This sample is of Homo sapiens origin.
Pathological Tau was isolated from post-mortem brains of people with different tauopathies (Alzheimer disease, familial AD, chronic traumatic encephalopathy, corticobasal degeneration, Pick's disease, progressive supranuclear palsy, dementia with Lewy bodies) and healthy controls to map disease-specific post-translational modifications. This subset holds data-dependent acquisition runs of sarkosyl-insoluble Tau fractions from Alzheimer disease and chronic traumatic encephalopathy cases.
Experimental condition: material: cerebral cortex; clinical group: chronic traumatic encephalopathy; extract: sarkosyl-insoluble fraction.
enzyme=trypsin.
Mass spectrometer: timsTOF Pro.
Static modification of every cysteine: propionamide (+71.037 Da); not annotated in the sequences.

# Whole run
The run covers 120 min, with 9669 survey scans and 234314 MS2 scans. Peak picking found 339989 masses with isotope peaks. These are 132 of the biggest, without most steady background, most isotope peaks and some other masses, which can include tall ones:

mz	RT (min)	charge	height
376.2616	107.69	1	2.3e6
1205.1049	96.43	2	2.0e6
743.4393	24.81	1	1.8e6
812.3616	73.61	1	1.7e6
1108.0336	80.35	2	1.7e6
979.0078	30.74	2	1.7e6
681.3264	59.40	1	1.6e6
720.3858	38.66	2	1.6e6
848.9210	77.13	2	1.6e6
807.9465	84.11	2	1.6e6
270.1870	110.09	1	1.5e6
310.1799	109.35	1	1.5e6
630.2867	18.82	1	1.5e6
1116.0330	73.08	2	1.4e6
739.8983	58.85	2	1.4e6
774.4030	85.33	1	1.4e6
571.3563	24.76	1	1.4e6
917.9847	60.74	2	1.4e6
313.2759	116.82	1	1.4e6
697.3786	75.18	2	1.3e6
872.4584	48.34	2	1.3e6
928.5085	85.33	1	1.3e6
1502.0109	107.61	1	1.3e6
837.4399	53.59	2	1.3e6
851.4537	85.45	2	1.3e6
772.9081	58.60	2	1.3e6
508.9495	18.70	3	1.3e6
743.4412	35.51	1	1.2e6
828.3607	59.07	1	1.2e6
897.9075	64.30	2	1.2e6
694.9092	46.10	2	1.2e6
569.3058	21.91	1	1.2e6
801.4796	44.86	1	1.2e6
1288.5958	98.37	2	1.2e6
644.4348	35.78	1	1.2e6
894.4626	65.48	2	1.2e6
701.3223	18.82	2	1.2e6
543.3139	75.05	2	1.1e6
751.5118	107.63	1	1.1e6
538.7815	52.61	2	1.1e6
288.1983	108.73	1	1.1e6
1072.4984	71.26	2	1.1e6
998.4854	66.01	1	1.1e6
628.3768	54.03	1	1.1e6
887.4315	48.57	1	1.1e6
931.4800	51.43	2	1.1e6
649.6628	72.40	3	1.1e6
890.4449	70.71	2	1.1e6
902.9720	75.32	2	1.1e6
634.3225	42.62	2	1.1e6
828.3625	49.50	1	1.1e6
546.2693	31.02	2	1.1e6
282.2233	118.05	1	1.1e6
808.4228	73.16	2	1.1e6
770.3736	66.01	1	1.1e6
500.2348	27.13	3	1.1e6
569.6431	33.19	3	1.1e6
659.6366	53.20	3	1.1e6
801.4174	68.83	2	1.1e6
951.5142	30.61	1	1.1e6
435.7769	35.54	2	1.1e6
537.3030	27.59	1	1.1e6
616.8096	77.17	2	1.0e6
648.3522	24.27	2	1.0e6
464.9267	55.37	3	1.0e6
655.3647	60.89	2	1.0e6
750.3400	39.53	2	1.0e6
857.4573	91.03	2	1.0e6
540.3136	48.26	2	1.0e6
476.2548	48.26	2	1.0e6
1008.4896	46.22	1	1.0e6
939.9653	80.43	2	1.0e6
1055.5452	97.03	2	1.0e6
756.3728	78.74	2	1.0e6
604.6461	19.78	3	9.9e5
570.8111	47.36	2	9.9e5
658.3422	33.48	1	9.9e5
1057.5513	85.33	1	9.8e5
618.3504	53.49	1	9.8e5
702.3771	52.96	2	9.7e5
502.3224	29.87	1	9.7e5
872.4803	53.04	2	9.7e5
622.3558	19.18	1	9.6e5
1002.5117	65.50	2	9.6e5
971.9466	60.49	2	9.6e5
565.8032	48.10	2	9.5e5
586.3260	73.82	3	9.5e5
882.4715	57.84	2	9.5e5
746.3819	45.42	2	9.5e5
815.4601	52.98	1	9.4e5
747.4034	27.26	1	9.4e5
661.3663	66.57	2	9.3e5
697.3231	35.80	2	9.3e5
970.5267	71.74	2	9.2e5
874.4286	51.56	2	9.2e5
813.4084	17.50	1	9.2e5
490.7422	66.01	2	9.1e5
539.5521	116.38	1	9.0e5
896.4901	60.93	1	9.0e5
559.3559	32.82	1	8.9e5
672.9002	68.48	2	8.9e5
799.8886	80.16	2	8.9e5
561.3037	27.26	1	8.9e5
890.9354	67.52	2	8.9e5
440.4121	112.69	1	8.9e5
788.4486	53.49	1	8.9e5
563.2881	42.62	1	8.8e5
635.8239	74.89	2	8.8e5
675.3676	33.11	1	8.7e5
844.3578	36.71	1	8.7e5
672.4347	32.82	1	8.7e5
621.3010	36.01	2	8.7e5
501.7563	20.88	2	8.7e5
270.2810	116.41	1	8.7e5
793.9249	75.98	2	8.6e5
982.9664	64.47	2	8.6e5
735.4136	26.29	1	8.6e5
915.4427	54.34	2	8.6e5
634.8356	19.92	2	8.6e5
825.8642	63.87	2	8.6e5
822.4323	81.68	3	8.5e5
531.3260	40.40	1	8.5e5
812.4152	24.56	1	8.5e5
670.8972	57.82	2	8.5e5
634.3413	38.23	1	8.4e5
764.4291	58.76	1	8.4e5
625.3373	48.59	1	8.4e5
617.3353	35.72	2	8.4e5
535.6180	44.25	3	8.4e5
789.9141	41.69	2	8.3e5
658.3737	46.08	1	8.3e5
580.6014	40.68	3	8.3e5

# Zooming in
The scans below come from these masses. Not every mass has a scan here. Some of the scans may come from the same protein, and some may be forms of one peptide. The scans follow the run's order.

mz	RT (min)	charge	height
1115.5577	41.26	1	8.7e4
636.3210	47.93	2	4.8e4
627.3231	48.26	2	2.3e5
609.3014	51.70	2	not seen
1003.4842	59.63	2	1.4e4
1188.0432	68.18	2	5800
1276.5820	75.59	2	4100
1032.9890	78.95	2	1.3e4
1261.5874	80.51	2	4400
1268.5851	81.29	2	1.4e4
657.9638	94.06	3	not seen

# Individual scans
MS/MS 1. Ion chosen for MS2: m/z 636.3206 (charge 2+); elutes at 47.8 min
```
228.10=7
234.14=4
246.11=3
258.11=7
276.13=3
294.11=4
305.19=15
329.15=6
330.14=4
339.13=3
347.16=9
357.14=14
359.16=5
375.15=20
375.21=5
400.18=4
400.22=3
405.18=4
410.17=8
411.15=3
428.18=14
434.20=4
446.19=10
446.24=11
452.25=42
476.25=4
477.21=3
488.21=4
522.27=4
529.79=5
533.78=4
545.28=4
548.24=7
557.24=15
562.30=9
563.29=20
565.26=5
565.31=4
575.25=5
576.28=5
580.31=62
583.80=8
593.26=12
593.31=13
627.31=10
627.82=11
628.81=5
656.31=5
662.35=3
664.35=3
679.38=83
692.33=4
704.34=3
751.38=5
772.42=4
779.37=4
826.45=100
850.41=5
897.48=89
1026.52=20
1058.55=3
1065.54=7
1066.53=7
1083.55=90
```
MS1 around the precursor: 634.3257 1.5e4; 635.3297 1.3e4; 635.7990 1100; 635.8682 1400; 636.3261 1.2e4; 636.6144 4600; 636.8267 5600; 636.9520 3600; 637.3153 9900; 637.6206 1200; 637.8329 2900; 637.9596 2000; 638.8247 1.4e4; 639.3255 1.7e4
Candidate: STGEAFVQFASK
Confidence: confident
Close rivals: nothing close
Fragment annotation:
```
228.10=7 b3-H2O
234.14=4 y2
246.11=3 b3
258.11=7 internal GEA
276.13=3 internal QF
294.11=4 ?
305.19=15 y3
329.15=6 ?
330.14=4 ?
339.13=3 ?
347.16=9 a4
357.14=14 b4-H2O
359.16=5 internal TGEA
375.15=20 b4
375.21=5 ?
400.18=4 ?
400.22=3 ?
405.18=4 ?
410.17=8 ?
411.15=3 ?
428.18=14 b5-H2O
434.20=4 internal QFAS
446.19=10 b5
446.24=11 internal AFVQ
452.25=42 y4
476.25=4 ?
477.21=3 ?
488.21=4 ?
522.27=4 internal FVQF
529.79=5 ?
533.78=4 ?
545.28=4 ?
548.24=7 ?
557.24=15 ?
562.30=9 y5-H2O
563.29=20 y5-NH3
565.26=5 a6
565.31=4 ?
575.25=5 b6-H2O
576.28=5 ?
580.31=62 y5
583.80=8 y11-H2O 2+
593.26=12 b6
593.31=13 ?
627.31=10 precursor-H2O 2+
627.82=11 precursor-NH3 2+
628.81=5 ?
656.31=5 ?
662.35=3 y6-NH3
664.35=3 ?
679.38=83 y6
692.33=4 b7
704.34=3 ?
751.38=5 ?
772.42=4 ?
779.37=4 ?
826.45=100 y7
850.41=5 ?
897.48=89 y8
1026.52=20 y9
1058.55=3 ?
1065.54=7 y10-H2O
1066.53=7 y10-NH3
1083.55=90 y10
```

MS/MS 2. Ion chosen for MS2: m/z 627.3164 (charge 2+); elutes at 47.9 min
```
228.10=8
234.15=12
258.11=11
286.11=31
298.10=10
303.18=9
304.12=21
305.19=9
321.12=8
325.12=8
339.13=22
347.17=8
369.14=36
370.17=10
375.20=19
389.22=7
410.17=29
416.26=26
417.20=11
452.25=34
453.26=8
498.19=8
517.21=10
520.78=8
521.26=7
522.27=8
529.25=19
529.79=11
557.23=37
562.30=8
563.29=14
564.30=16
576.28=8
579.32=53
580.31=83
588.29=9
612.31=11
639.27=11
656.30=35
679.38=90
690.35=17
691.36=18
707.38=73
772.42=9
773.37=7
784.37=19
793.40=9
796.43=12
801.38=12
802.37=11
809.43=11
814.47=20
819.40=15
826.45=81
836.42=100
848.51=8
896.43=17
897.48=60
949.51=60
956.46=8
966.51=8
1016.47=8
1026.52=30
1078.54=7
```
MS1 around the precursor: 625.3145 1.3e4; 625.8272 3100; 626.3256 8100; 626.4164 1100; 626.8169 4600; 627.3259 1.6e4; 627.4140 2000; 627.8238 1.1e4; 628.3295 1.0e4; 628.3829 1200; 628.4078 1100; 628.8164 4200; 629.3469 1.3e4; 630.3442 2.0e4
Relative to scan 1, the neutral mass is about 18.01 Da lighter. Recurring here: that scan's y2, y3, y4, y5, y6, y7, y8 and y9. Moved by the same mass: scan 1's b3 to 228.10.
Candidate: ST[Dehydrated]GEAFVQFASK
Confidence: possible
Close rivals: S[Dehydrated]TGEAFVQFASK - unlikely
Fragment annotation for the first candidate:
```
228.10=8 b3
234.15=12 y2
258.11=11 internal GEA
286.11=31 ?
298.10=10 ?
303.18=9 ?
304.12=21 ?
305.19=9 y3
321.12=8 ?
325.12=8 ?
339.13=22 b4-H2O
347.17=8 internal QFA
369.14=36 ?
370.17=10 ?
375.20=19 internal FVQ
389.22=7 ?
410.17=29 b5-H2O
416.26=26 ?
417.20=11 ?
452.25=34 y4
453.26=8 ?
498.19=8 ?
517.21=10 ?
520.78=8 ?
521.26=7 ?
522.27=8 internal FVQF
529.25=19 ?
529.79=11 ?
557.23=37 b6-H2O
562.30=8 y5-H2O
563.29=14 y5-NH3
564.30=16 ?
576.28=8 ?
579.32=53 ?
580.31=83 y5
588.29=9 ?
612.31=11 ?
639.27=11 ?
656.30=35 b7-H2O
679.38=90 y6
690.35=17 ?
691.36=18 ?
707.38=73 ?
772.42=9 ?
773.37=7 ?
784.37=19 b8-H2O
793.40=9 ?
796.43=12 ?
801.38=12 ?
802.37=11 b8
809.43=11 y7-NH3
814.47=20 ?
819.40=15 ?
826.45=81 y7
836.42=100 ?
848.51=8 ?
896.43=17 ?
897.48=60 y8
949.51=60 ?
956.46=8 ?
966.51=8 ?
1016.47=8 ?
1026.52=30 y9
1078.54=7 ?
```

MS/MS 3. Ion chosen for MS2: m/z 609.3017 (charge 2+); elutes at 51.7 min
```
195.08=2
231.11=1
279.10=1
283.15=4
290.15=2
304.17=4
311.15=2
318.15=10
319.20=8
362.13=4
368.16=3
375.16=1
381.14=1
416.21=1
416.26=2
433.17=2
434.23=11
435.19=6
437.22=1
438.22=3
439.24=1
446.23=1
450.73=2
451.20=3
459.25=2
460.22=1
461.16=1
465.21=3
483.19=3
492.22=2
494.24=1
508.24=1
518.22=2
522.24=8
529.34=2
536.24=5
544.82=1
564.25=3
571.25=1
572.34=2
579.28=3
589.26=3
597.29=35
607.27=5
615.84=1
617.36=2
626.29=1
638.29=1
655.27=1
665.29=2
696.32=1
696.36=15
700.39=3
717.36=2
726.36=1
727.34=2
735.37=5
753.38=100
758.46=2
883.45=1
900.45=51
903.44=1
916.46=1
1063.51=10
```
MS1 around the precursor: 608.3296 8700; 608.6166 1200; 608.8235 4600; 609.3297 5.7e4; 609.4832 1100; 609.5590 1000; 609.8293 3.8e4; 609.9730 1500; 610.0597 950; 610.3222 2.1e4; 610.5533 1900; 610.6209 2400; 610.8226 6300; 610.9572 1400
Candidate: [Acetyl]-M[Oxidation]KFGCLSFR
Confidence: possible
Close rivals: nothing close
Fragment annotation:
```
195.08=2 ?
231.11=1 ?
279.10=1 ?
283.15=4 ?
290.15=2 a2
304.17=4 ?
311.15=2 ?
318.15=10 b2
319.20=8 ?
362.13=4 ?
368.16=3 ?
375.16=1 ?
381.14=1 ?
416.21=1 ?
416.26=2 ?
433.17=2 ?
434.23=11 ?
435.19=6 ?
437.22=1 a3
438.22=3 ?
439.24=1 ?
446.23=1 ?
450.73=2 y7 2+
451.20=3 ?
459.25=2 ?
460.22=1 ?
461.16=1 ?
465.21=3 b3
483.19=3 ?
492.22=2 ?
494.24=1 a4
508.24=1 ?
518.22=2 ?
522.24=8 b4
529.34=2 ?
536.24=5 ?
544.82=1 ?
564.25=3 ?
571.25=1 ?
572.34=2 ?
579.28=3 ?
589.26=3 ?
597.29=35 ?
607.27=5 ?
615.84=1 ?
617.36=2 ?
626.29=1 ?
638.29=1 ?
655.27=1 ?
665.29=2 ?
696.32=1 ?
696.36=15 y5
700.39=3 ?
717.36=2 ?
726.36=1 ?
727.34=2 ?
735.37=5 y6-H2O
753.38=100 y6
758.46=2 ?
883.45=1 ?
900.45=51 y7
903.44=1 ?
916.46=1 ?
1063.51=10 ?
```

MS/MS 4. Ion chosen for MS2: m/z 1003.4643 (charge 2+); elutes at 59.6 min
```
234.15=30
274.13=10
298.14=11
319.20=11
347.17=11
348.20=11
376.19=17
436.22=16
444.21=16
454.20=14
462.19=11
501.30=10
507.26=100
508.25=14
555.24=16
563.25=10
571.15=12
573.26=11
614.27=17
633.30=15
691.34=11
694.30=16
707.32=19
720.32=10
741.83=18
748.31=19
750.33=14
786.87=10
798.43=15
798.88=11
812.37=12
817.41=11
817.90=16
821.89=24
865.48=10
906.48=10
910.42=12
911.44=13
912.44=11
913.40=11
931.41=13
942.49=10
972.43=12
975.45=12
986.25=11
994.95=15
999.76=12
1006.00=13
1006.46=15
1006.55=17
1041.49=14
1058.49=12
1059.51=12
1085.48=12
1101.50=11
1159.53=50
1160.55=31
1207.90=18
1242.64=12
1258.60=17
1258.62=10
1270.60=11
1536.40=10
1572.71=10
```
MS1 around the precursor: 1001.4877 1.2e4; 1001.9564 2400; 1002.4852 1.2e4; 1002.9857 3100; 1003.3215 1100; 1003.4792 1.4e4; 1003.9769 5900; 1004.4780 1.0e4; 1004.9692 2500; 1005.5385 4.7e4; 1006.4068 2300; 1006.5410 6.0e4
Candidate: GEADVEFVTHEDAVAAMSK
Confidence: probable
Close rivals: nothing close
Fragment annotation:
```
234.15=30 ?
274.13=10 ?
298.14=11 ?
319.20=11 ?
347.17=11 ?
348.20=11 ?
376.19=17 internal VEF
436.22=16 y4
444.21=16 ?
454.20=14 b5-H2O
462.19=11 ?
501.30=10 ?
507.26=100 y5
508.25=14 ?
555.24=16 ?
563.25=10 ?
571.15=12 ?
573.26=11 ?
614.27=17 ?
633.30=15 ?
691.34=11 ?
694.30=16 ?
707.32=19 ?
720.32=10 a7
741.83=18 ?
748.31=19 b7
750.33=14 b14 2+
786.87=10 ?
798.43=15 ?
798.88=11 ?
812.37=12 b16-H2O 2+
817.41=11 y15 2+
817.90=16 ?
821.89=24 ?
865.48=10 ?
906.48=10 ?
910.42=12 y17 2+
911.44=13 ?
912.44=11 ?
913.40=11 ?
931.41=13 ?
942.49=10 ?
972.43=12 ?
975.45=12 ?
986.25=11 ?
994.95=15 precursor-NH3 2+
999.76=12 ?
1006.00=13 ?
1006.46=15 ?
1006.55=17 ?
1041.49=14 ?
1058.49=12 y10
1059.51=12 ?
1085.48=12 b10
1101.50=11 ?
1159.53=50 y11
1160.55=31 ?
1207.90=18 ?
1242.64=12 ?
1258.60=17 ?
1258.62=10 y12
1270.60=11 ?
1536.40=10 ?
1572.71=10 ?
```

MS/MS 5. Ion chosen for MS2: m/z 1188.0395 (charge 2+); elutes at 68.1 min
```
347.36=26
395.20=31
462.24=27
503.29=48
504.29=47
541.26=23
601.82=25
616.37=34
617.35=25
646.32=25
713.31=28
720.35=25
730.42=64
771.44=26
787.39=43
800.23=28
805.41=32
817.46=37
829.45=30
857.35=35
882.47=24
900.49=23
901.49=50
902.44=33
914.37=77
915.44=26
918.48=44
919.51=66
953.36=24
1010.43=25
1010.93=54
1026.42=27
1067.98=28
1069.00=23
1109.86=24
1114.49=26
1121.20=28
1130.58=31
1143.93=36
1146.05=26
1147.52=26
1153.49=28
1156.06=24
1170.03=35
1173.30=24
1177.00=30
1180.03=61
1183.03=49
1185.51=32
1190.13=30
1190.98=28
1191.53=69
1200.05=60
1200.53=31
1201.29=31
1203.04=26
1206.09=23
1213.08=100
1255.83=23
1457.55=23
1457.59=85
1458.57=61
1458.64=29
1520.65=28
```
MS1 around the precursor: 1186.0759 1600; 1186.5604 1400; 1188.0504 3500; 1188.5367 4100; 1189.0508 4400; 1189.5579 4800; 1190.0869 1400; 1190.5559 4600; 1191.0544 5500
Candidate: IELFLNSTPGGGSGMGGSGM[Oxidation]GGYGR
Confidence: probable
Close rivals: nothing close
Fragment annotation:
```
347.36=26 ?
395.20=31 y3
462.24=27 internal FLNS
503.29=48 b4
504.29=47 ?
541.26=23 ?
601.82=25 ?
616.37=34 b5
617.35=25 ?
646.32=25 ?
713.31=28 y7
720.35=25 ?
730.42=64 b6
771.44=26 ?
787.39=43 ?
800.23=28 ?
805.41=32 ?
817.46=37 b7
829.45=30 ?
857.35=35 y9
882.47=24 ?
900.49=23 b8-H2O
901.49=50 ?
902.44=33 ?
914.37=77 y10
915.44=26 ?
918.48=44 b8
919.51=66 ?
953.36=24 ?
1010.43=25 y22 2+
1010.93=54 y22 2+ isotope
1026.42=27 ?
1067.98=28 ?
1069.00=23 ?
1109.86=24 ?
1114.49=26 ?
1121.20=28 ?
1130.58=31 ?
1143.93=36 ?
1146.05=26 ?
1147.52=26 ?
1153.49=28 ?
1156.06=24 ?
1170.03=35 ?
1173.30=24 ?
1177.00=30 ?
1180.03=61 ?
1183.03=49 ?
1185.51=32 ?
1190.13=30 ?
1190.98=28 ?
1191.53=69 ?
1200.05=60 ?
1200.53=31 ?
1201.29=31 ?
1203.04=26 ?
1206.09=23 ?
1213.08=100 ?
1255.83=23 ?
1457.55=23 ?
1457.59=85 y17
1458.57=61 ?
1458.64=29 ?
1520.65=28 ?
```

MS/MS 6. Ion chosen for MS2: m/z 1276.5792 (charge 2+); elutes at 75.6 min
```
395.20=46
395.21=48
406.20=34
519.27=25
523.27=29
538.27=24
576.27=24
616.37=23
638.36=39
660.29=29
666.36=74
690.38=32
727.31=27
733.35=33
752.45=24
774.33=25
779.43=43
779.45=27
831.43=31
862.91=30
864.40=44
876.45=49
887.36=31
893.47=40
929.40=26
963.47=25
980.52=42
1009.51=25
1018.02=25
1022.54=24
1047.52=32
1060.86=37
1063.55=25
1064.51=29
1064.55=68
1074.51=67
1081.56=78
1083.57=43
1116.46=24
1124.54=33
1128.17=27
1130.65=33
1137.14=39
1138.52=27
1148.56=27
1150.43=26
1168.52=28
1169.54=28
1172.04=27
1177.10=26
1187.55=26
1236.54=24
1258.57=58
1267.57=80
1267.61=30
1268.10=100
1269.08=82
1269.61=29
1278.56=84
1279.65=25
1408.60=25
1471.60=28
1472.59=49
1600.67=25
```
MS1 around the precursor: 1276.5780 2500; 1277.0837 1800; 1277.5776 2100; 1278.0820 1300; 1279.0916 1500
Candidate: YIELFLNSTPGGGSGMGGSGM[Oxidation]GGYGR[Methyl]
Confidence: unlikely
Close rivals: YIELFLNSTPGGGSGM[Oxidation]GGSGMGGYGR[Methyl] - unlikely
Fragment annotation for the first candidate:
```
395.20=46 ?
395.21=48 ?
406.20=34 b3
519.27=25 b4
523.27=29 y5
538.27=24 ?
576.27=24 ?
616.37=23 ?
638.36=39 a5
660.29=29 ?
666.36=74 b5
690.38=32 ?
727.31=27 y7
733.35=33 ?
752.45=24 ?
774.33=25 ?
779.43=43 b6
779.45=27 ?
831.43=31 ?
862.91=30 ?
864.40=44 y10-CH4SO
876.45=49 b7-NH3
887.36=31 y20 2+
893.47=40 b7
929.40=26 ?
963.47=25 b8-NH3
980.52=42 b8
1009.51=25 ?
1018.02=25 ?
1022.54=24 ?
1047.52=32 ?
1060.86=37 ?
1063.55=25 b9-H2O
1064.51=29 b9-NH3
1064.55=68 ?
1074.51=67 ?
1081.56=78 b9
1083.57=43 ?
1116.46=24 y12
1124.54=33 ?
1128.17=27 ?
1130.65=33 ?
1137.14=39 ?
1138.52=27 y24 2+
1148.56=27 ?
1150.43=26 ?
1168.52=28 ?
1169.54=28 ?
1172.04=27 ?
1177.10=26 ?
1187.55=26 ?
1236.54=24 ?
1258.57=58 ?
1267.57=80 precursor-H2O 2+
1267.61=30 ?
1268.10=100 ?
1269.08=82 ?
1269.61=29 ?
1278.56=84 ?
1279.65=25 ?
1408.60=25 ?
1471.60=28 y17
1472.59=49 y17 isotope
1600.67=25 ?
```

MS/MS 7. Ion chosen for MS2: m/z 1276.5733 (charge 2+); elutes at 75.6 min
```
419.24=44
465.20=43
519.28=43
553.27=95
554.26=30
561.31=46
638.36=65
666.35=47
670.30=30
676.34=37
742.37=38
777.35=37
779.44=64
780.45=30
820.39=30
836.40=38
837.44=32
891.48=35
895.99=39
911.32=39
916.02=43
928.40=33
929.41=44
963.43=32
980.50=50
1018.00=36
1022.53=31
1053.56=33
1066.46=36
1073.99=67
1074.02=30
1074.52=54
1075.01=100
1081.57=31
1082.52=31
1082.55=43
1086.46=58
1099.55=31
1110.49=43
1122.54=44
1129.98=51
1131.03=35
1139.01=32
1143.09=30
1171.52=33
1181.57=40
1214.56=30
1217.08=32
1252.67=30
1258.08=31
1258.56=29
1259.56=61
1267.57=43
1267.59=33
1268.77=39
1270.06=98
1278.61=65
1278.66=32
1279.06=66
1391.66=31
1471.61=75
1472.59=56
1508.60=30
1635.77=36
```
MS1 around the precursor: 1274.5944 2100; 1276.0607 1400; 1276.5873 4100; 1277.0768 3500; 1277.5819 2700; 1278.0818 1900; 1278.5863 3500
Candidate: YIELFLNSTPGGGSGMGGSGM[Oxidation]GGYGR[Methyl]
Confidence: unlikely
Close rivals: nothing close
Fragment annotation:
```
419.24=44 ?
465.20=43 ?
519.28=43 b4
553.27=95 ?
554.26=30 ?
561.31=46 ?
638.36=65 a5
666.35=47 b5
670.30=30 y6
676.34=37 ?
742.37=38 ?
777.35=37 ?
779.44=64 b6
780.45=30 ?
820.39=30 ?
836.40=38 ?
837.44=32 ?
891.48=35 ?
895.99=39 ?
911.32=39 ?
916.02=43 ?
928.40=33 y10
929.41=44 ?
963.43=32 ?
980.50=50 b8
1018.00=36 ?
1022.53=31 ?
1053.56=33 a9
1066.46=36 ?
1073.99=67 y23 2+
1074.02=30 ?
1074.52=54 ?
1075.01=100 ?
1081.57=31 b9
1082.52=31 ?
1082.55=43 ?
1086.46=58 ?
1099.55=31 ?
1110.49=43 ?
1122.54=44 ?
1129.98=51 y24-NH3 2+
1131.03=35 ?
1139.01=32 ?
1143.09=30 ?
1171.52=33 ?
1181.57=40 ?
1214.56=30 ?
1217.08=32 ?
1252.67=30 ?
1258.08=31 ?
1258.56=29 ?
1259.56=61 ?
1267.57=43 precursor-H2O 2+
1267.59=33 ?
1268.77=39 ?
1270.06=98 ?
1278.61=65 ?
1278.66=32 ?
1279.06=66 ?
1391.66=31 ?
1471.61=75 y17
1472.59=56 ?
1508.60=30 ?
1635.77=36 ?
```

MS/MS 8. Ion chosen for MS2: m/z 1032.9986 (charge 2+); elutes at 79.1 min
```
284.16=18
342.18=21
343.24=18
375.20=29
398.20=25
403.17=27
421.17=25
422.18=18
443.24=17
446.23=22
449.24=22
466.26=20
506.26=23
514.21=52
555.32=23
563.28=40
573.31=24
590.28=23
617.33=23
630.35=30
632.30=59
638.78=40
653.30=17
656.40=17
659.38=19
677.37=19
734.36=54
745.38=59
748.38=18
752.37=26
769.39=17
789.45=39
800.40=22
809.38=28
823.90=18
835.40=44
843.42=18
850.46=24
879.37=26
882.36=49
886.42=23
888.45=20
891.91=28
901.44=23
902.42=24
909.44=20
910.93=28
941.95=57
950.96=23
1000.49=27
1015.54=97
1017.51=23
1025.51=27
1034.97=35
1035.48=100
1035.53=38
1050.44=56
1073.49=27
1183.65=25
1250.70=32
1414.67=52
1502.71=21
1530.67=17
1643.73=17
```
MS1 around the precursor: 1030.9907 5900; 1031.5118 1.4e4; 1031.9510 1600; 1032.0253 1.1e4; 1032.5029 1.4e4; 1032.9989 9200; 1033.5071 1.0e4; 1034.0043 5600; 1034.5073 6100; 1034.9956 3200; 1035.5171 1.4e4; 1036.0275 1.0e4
Candidate: THTCPPCPAPELLGGPSVF
Confidence: probable
Close rivals: nothing close
Fragment annotation:
```
284.16=18 ?
342.18=21 ?
343.24=18 ?
375.20=29 ?
398.20=25 ?
403.17=27 ?
421.17=25 ?
422.18=18 ?
443.24=17 ?
446.23=22 ?
449.24=22 y4
466.26=20 ?
506.26=23 y5
514.21=52 b4
555.32=23 ?
563.28=40 y6
573.31=24 ?
590.28=23 ?
617.33=23 ?
630.35=30 ?
632.30=59 ?
638.78=40 b11 2+
653.30=17 ?
656.40=17 ?
659.38=19 ?
677.37=19 ?
734.36=54 ?
745.38=59 ?
748.38=18 ?
752.37=26 ?
769.39=17 ?
789.45=39 y8
800.40=22 ?
809.38=28 ?
823.90=18 ?
835.40=44 ?
843.42=18 ?
850.46=24 ?
879.37=26 ?
882.36=49 b7
886.42=23 ?
888.45=20 ?
891.91=28 b17-H2O 2+
901.44=23 ?
902.42=24 ?
909.44=20 ?
910.93=28 ?
941.95=57 ?
950.96=23 ?
1000.49=27 ?
1015.54=97 y10
1017.51=23 ?
1025.51=27 ?
1034.97=35 ?
1035.48=100 ?
1035.53=38 ?
1050.44=56 b9
1073.49=27 ?
1183.65=25 y12
1250.70=32 ?
1414.67=52 ?
1502.71=21 b13
1530.67=17 ?
1643.73=17 ?
```

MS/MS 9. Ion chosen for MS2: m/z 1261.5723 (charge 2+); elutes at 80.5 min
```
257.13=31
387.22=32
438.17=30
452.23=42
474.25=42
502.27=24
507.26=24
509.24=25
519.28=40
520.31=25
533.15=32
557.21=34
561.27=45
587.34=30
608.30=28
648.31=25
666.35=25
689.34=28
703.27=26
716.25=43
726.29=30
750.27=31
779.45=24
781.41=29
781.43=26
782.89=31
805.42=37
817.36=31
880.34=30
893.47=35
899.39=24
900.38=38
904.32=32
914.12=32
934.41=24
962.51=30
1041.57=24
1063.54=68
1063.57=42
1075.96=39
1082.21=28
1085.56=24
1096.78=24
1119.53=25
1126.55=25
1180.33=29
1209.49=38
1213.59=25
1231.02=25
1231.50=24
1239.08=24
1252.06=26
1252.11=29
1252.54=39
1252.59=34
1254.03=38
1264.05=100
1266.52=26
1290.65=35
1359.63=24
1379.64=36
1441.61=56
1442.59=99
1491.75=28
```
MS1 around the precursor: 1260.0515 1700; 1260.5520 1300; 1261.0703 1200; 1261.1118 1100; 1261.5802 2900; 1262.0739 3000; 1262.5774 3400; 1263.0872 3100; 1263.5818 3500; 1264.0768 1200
Candidate: YIELFLNSTPGGGSGMGGSGMGGYGR
Confidence: probable
Close rivals: nothing close
Fragment annotation:
```
257.13=31 ?
387.22=32 ?
438.17=30 ?
452.23=42 y4
474.25=42 ?
502.27=24 ?
507.26=24 ?
509.24=25 y5
519.28=40 b4
520.31=25 ?
533.15=32 ?
557.21=34 ?
561.27=45 ?
587.34=30 ?
608.30=28 ?
648.31=25 ?
666.35=25 b5
689.34=28 ?
703.27=26 ?
716.25=43 ?
726.29=30 ?
750.27=31 ?
779.45=24 b6
781.41=29 ?
781.43=26 ?
782.89=31 ?
805.42=37 ?
817.36=31 ?
880.34=30 ?
893.47=35 b7
899.39=24 ?
900.38=38 ?
904.32=32 ?
914.12=32 ?
934.41=24 ?
962.51=30 b8-H2O
1041.57=24 ?
1063.54=68 b9-H2O
1063.57=42 ?
1075.96=39 ?
1082.21=28 ?
1085.56=24 ?
1096.78=24 ?
1119.53=25 ?
1126.55=25 ?
1180.33=29 ?
1209.49=38 ?
1213.59=25 ?
1231.02=25 ?
1231.50=24 ?
1239.08=24 ?
1252.06=26 ?
1252.11=29 ?
1252.54=39 ?
1252.59=34 precursor-H2O 2+
1254.03=38 ?
1264.05=100 ?
1266.52=26 ?
1290.65=35 ?
1359.63=24 ?
1379.64=36 ?
1441.61=56 y17
1442.59=99 ?
1491.75=28 ?
```

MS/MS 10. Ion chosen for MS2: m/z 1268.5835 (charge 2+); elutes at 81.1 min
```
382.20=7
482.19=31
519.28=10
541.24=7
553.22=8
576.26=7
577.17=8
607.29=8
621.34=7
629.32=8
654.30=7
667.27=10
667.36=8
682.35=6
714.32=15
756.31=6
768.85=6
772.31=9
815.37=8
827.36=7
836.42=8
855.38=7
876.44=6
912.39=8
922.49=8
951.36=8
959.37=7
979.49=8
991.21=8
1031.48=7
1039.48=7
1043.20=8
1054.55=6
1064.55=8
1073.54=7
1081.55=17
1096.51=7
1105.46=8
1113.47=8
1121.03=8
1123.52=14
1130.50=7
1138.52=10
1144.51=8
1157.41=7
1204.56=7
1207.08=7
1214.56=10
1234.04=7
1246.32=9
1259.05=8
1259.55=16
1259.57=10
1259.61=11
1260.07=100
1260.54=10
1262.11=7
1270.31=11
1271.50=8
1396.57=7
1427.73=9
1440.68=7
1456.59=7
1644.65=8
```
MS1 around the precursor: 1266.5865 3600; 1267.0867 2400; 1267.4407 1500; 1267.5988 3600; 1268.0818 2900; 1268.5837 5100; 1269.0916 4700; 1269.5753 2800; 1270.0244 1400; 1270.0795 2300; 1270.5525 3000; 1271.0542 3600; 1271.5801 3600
Candidate: YIELFLNSTPGGGSGMGGSGMGGYGR[Methyl]
Confidence: unlikely
Close rivals: nothing close
Fragment annotation:
```
382.20=7 ?
482.19=31 ?
519.28=10 b4
541.24=7 ?
553.22=8 ?
576.26=7 ?
577.17=8 ?
607.29=8 ?
621.34=7 ?
629.32=8 ?
654.30=7 y6
667.27=10 ?
667.36=8 ?
682.35=6 ?
714.32=15 ?
756.31=6 ?
768.85=6 ?
772.31=9 ?
815.37=8 ?
827.36=7 ?
836.42=8 ?
855.38=7 y9
876.44=6 ?
912.39=8 y10
922.49=8 ?
951.36=8 ?
959.37=7 ?
979.49=8 ?
991.21=8 ?
1031.48=7 ?
1039.48=7 ?
1043.20=8 ?
1054.55=6 ?
1064.55=8 ?
1073.54=7 ?
1081.55=17 b9
1096.51=7 ?
1105.46=8 ?
1113.47=8 ?
1121.03=8 ?
1123.52=14 ?
1130.50=7 y24 2+
1138.52=10 ?
1144.51=8 ?
1157.41=7 ?
1204.56=7 ?
1207.08=7 ?
1214.56=10 ?
1234.04=7 ?
1246.32=9 ?
1259.05=8 ?
1259.55=16 ?
1259.57=10 precursor-H2O 2+
1259.61=11 ?
1260.07=100 precursor-NH3 2+
1260.54=10 ?
1262.11=7 ?
1270.31=11 ?
1271.50=8 ?
1396.57=7 ?
1427.73=9 ?
1440.68=7 ?
1456.59=7 ?
1644.65=8 ?
```

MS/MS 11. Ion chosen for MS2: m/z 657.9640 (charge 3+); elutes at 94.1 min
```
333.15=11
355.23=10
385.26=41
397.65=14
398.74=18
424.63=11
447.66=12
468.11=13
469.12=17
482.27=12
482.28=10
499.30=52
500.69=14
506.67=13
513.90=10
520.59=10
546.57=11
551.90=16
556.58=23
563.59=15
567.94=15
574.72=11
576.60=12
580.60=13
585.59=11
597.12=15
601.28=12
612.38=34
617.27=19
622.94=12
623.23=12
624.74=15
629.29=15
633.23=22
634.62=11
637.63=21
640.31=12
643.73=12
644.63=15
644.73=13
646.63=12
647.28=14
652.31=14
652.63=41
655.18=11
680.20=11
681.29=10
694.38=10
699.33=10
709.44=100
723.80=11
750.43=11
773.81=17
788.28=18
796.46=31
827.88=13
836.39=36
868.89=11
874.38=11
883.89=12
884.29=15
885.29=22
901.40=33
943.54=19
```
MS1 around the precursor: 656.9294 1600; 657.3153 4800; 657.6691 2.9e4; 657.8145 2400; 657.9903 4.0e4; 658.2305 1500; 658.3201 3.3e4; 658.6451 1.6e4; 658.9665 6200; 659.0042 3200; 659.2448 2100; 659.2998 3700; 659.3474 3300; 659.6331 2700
Candidate: ATENDIANFFSPLNPIR, carrying an iron(III) ion in place of three protons (+52.911 Da) at an undetermined site
Confidence: possible
Close rivals: nothing close
Fragment annotation:
```
333.15=11 ?
355.23=10 y6 2+
385.26=41 y3
397.65=14 ?
398.74=18 y7 2+
424.63=11 ?
447.66=12 ?
468.11=13 ?
469.12=17 ?
482.27=12 y4-NH3
482.28=10 ?
499.30=52 y4
500.69=14 ?
506.67=13 ?
513.90=10 ?
520.59=10 ?
546.57=11 ?
551.90=16 ?
556.58=23 ?
563.59=15 ?
567.94=15 ?
574.72=11 ?
576.60=12 ?
580.60=13 ?
585.59=11 ?
597.12=15 ?
601.28=12 ?
612.38=34 y5
617.27=19 ?
622.94=12 ?
623.23=12 ?
624.74=15 ?
629.29=15 ?
633.23=22 ?
634.62=11 ?
637.63=21 ?
640.31=12 ?
643.73=12 ?
644.63=15 ?
644.73=13 ?
646.63=12 ?
647.28=14 ?
652.31=14 ?
652.63=41 ?
655.18=11 ?
680.20=11 ?
681.29=10 ?
694.38=10 ?
699.33=10 ?
709.44=100 y6
723.80=11 ?
750.43=11 ?
773.81=17 ?
788.28=18 ?
796.46=31 y7
827.88=13 ?
836.39=36 ?
868.89=11 ?
874.38=11 ?
883.89=12 ?
884.29=15 ?
885.29=22 ?
901.40=33 ?
943.54=19 y8
```

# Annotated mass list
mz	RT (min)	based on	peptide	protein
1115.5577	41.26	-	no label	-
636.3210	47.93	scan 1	STGEAFVQFASK	HNRNPH3
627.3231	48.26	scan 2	ST[Dehydrated]GEAFVQFASK (site uncertain)	HNRNPH3
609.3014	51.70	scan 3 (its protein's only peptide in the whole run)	[Acetyl]-M[Oxidation]KFGCLSFR (uncertain)	EOLA1 (or a close relative), if the peptide is right (rests on one peptide)
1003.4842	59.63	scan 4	GEADVEFVTHEDAVAAMSK	HNRNPH3
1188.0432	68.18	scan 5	IELFLNSTPGGGSGMGGSGM[Oxidation]GGYGR	HNRNPH3
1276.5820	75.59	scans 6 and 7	YIELFLNSTPGGGSGMGGSGM[Oxidation]GGYGR[Methyl] (only a guess)	HNRNPH3, if the peptide is right
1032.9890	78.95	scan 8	THTCPPCPAPELLGGPSVF	Immunoglobulin gamma-1 heavy chain (P0DOX5) (or a close relative)
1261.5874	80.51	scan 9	YIELFLNSTPGGGSGMGGSGMGGYGR	HNRNPH3
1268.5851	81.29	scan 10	YIELFLNSTPGGGSGMGGSGMGGYGR[Methyl] (only a guess)	HNRNPH3, if the peptide is right
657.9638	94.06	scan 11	ATENDIANFFSPLNPIR and an iron(III) ion in place of three protons (+52.911 Da), position not fixed by the fragments (only a guess)	HNRNPH3, if the peptide is right

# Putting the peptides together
- Scans 1, 2, 4, 5 and 9: 4 peptides of Heterogeneous nuclear ribonucleoprotein H3 (HNRNPH3, P31942). These scans cover residues 56-67, 235-253 and 262-287 of its 346 residues. Scans 6, 7, 10 and 11 may belong here too.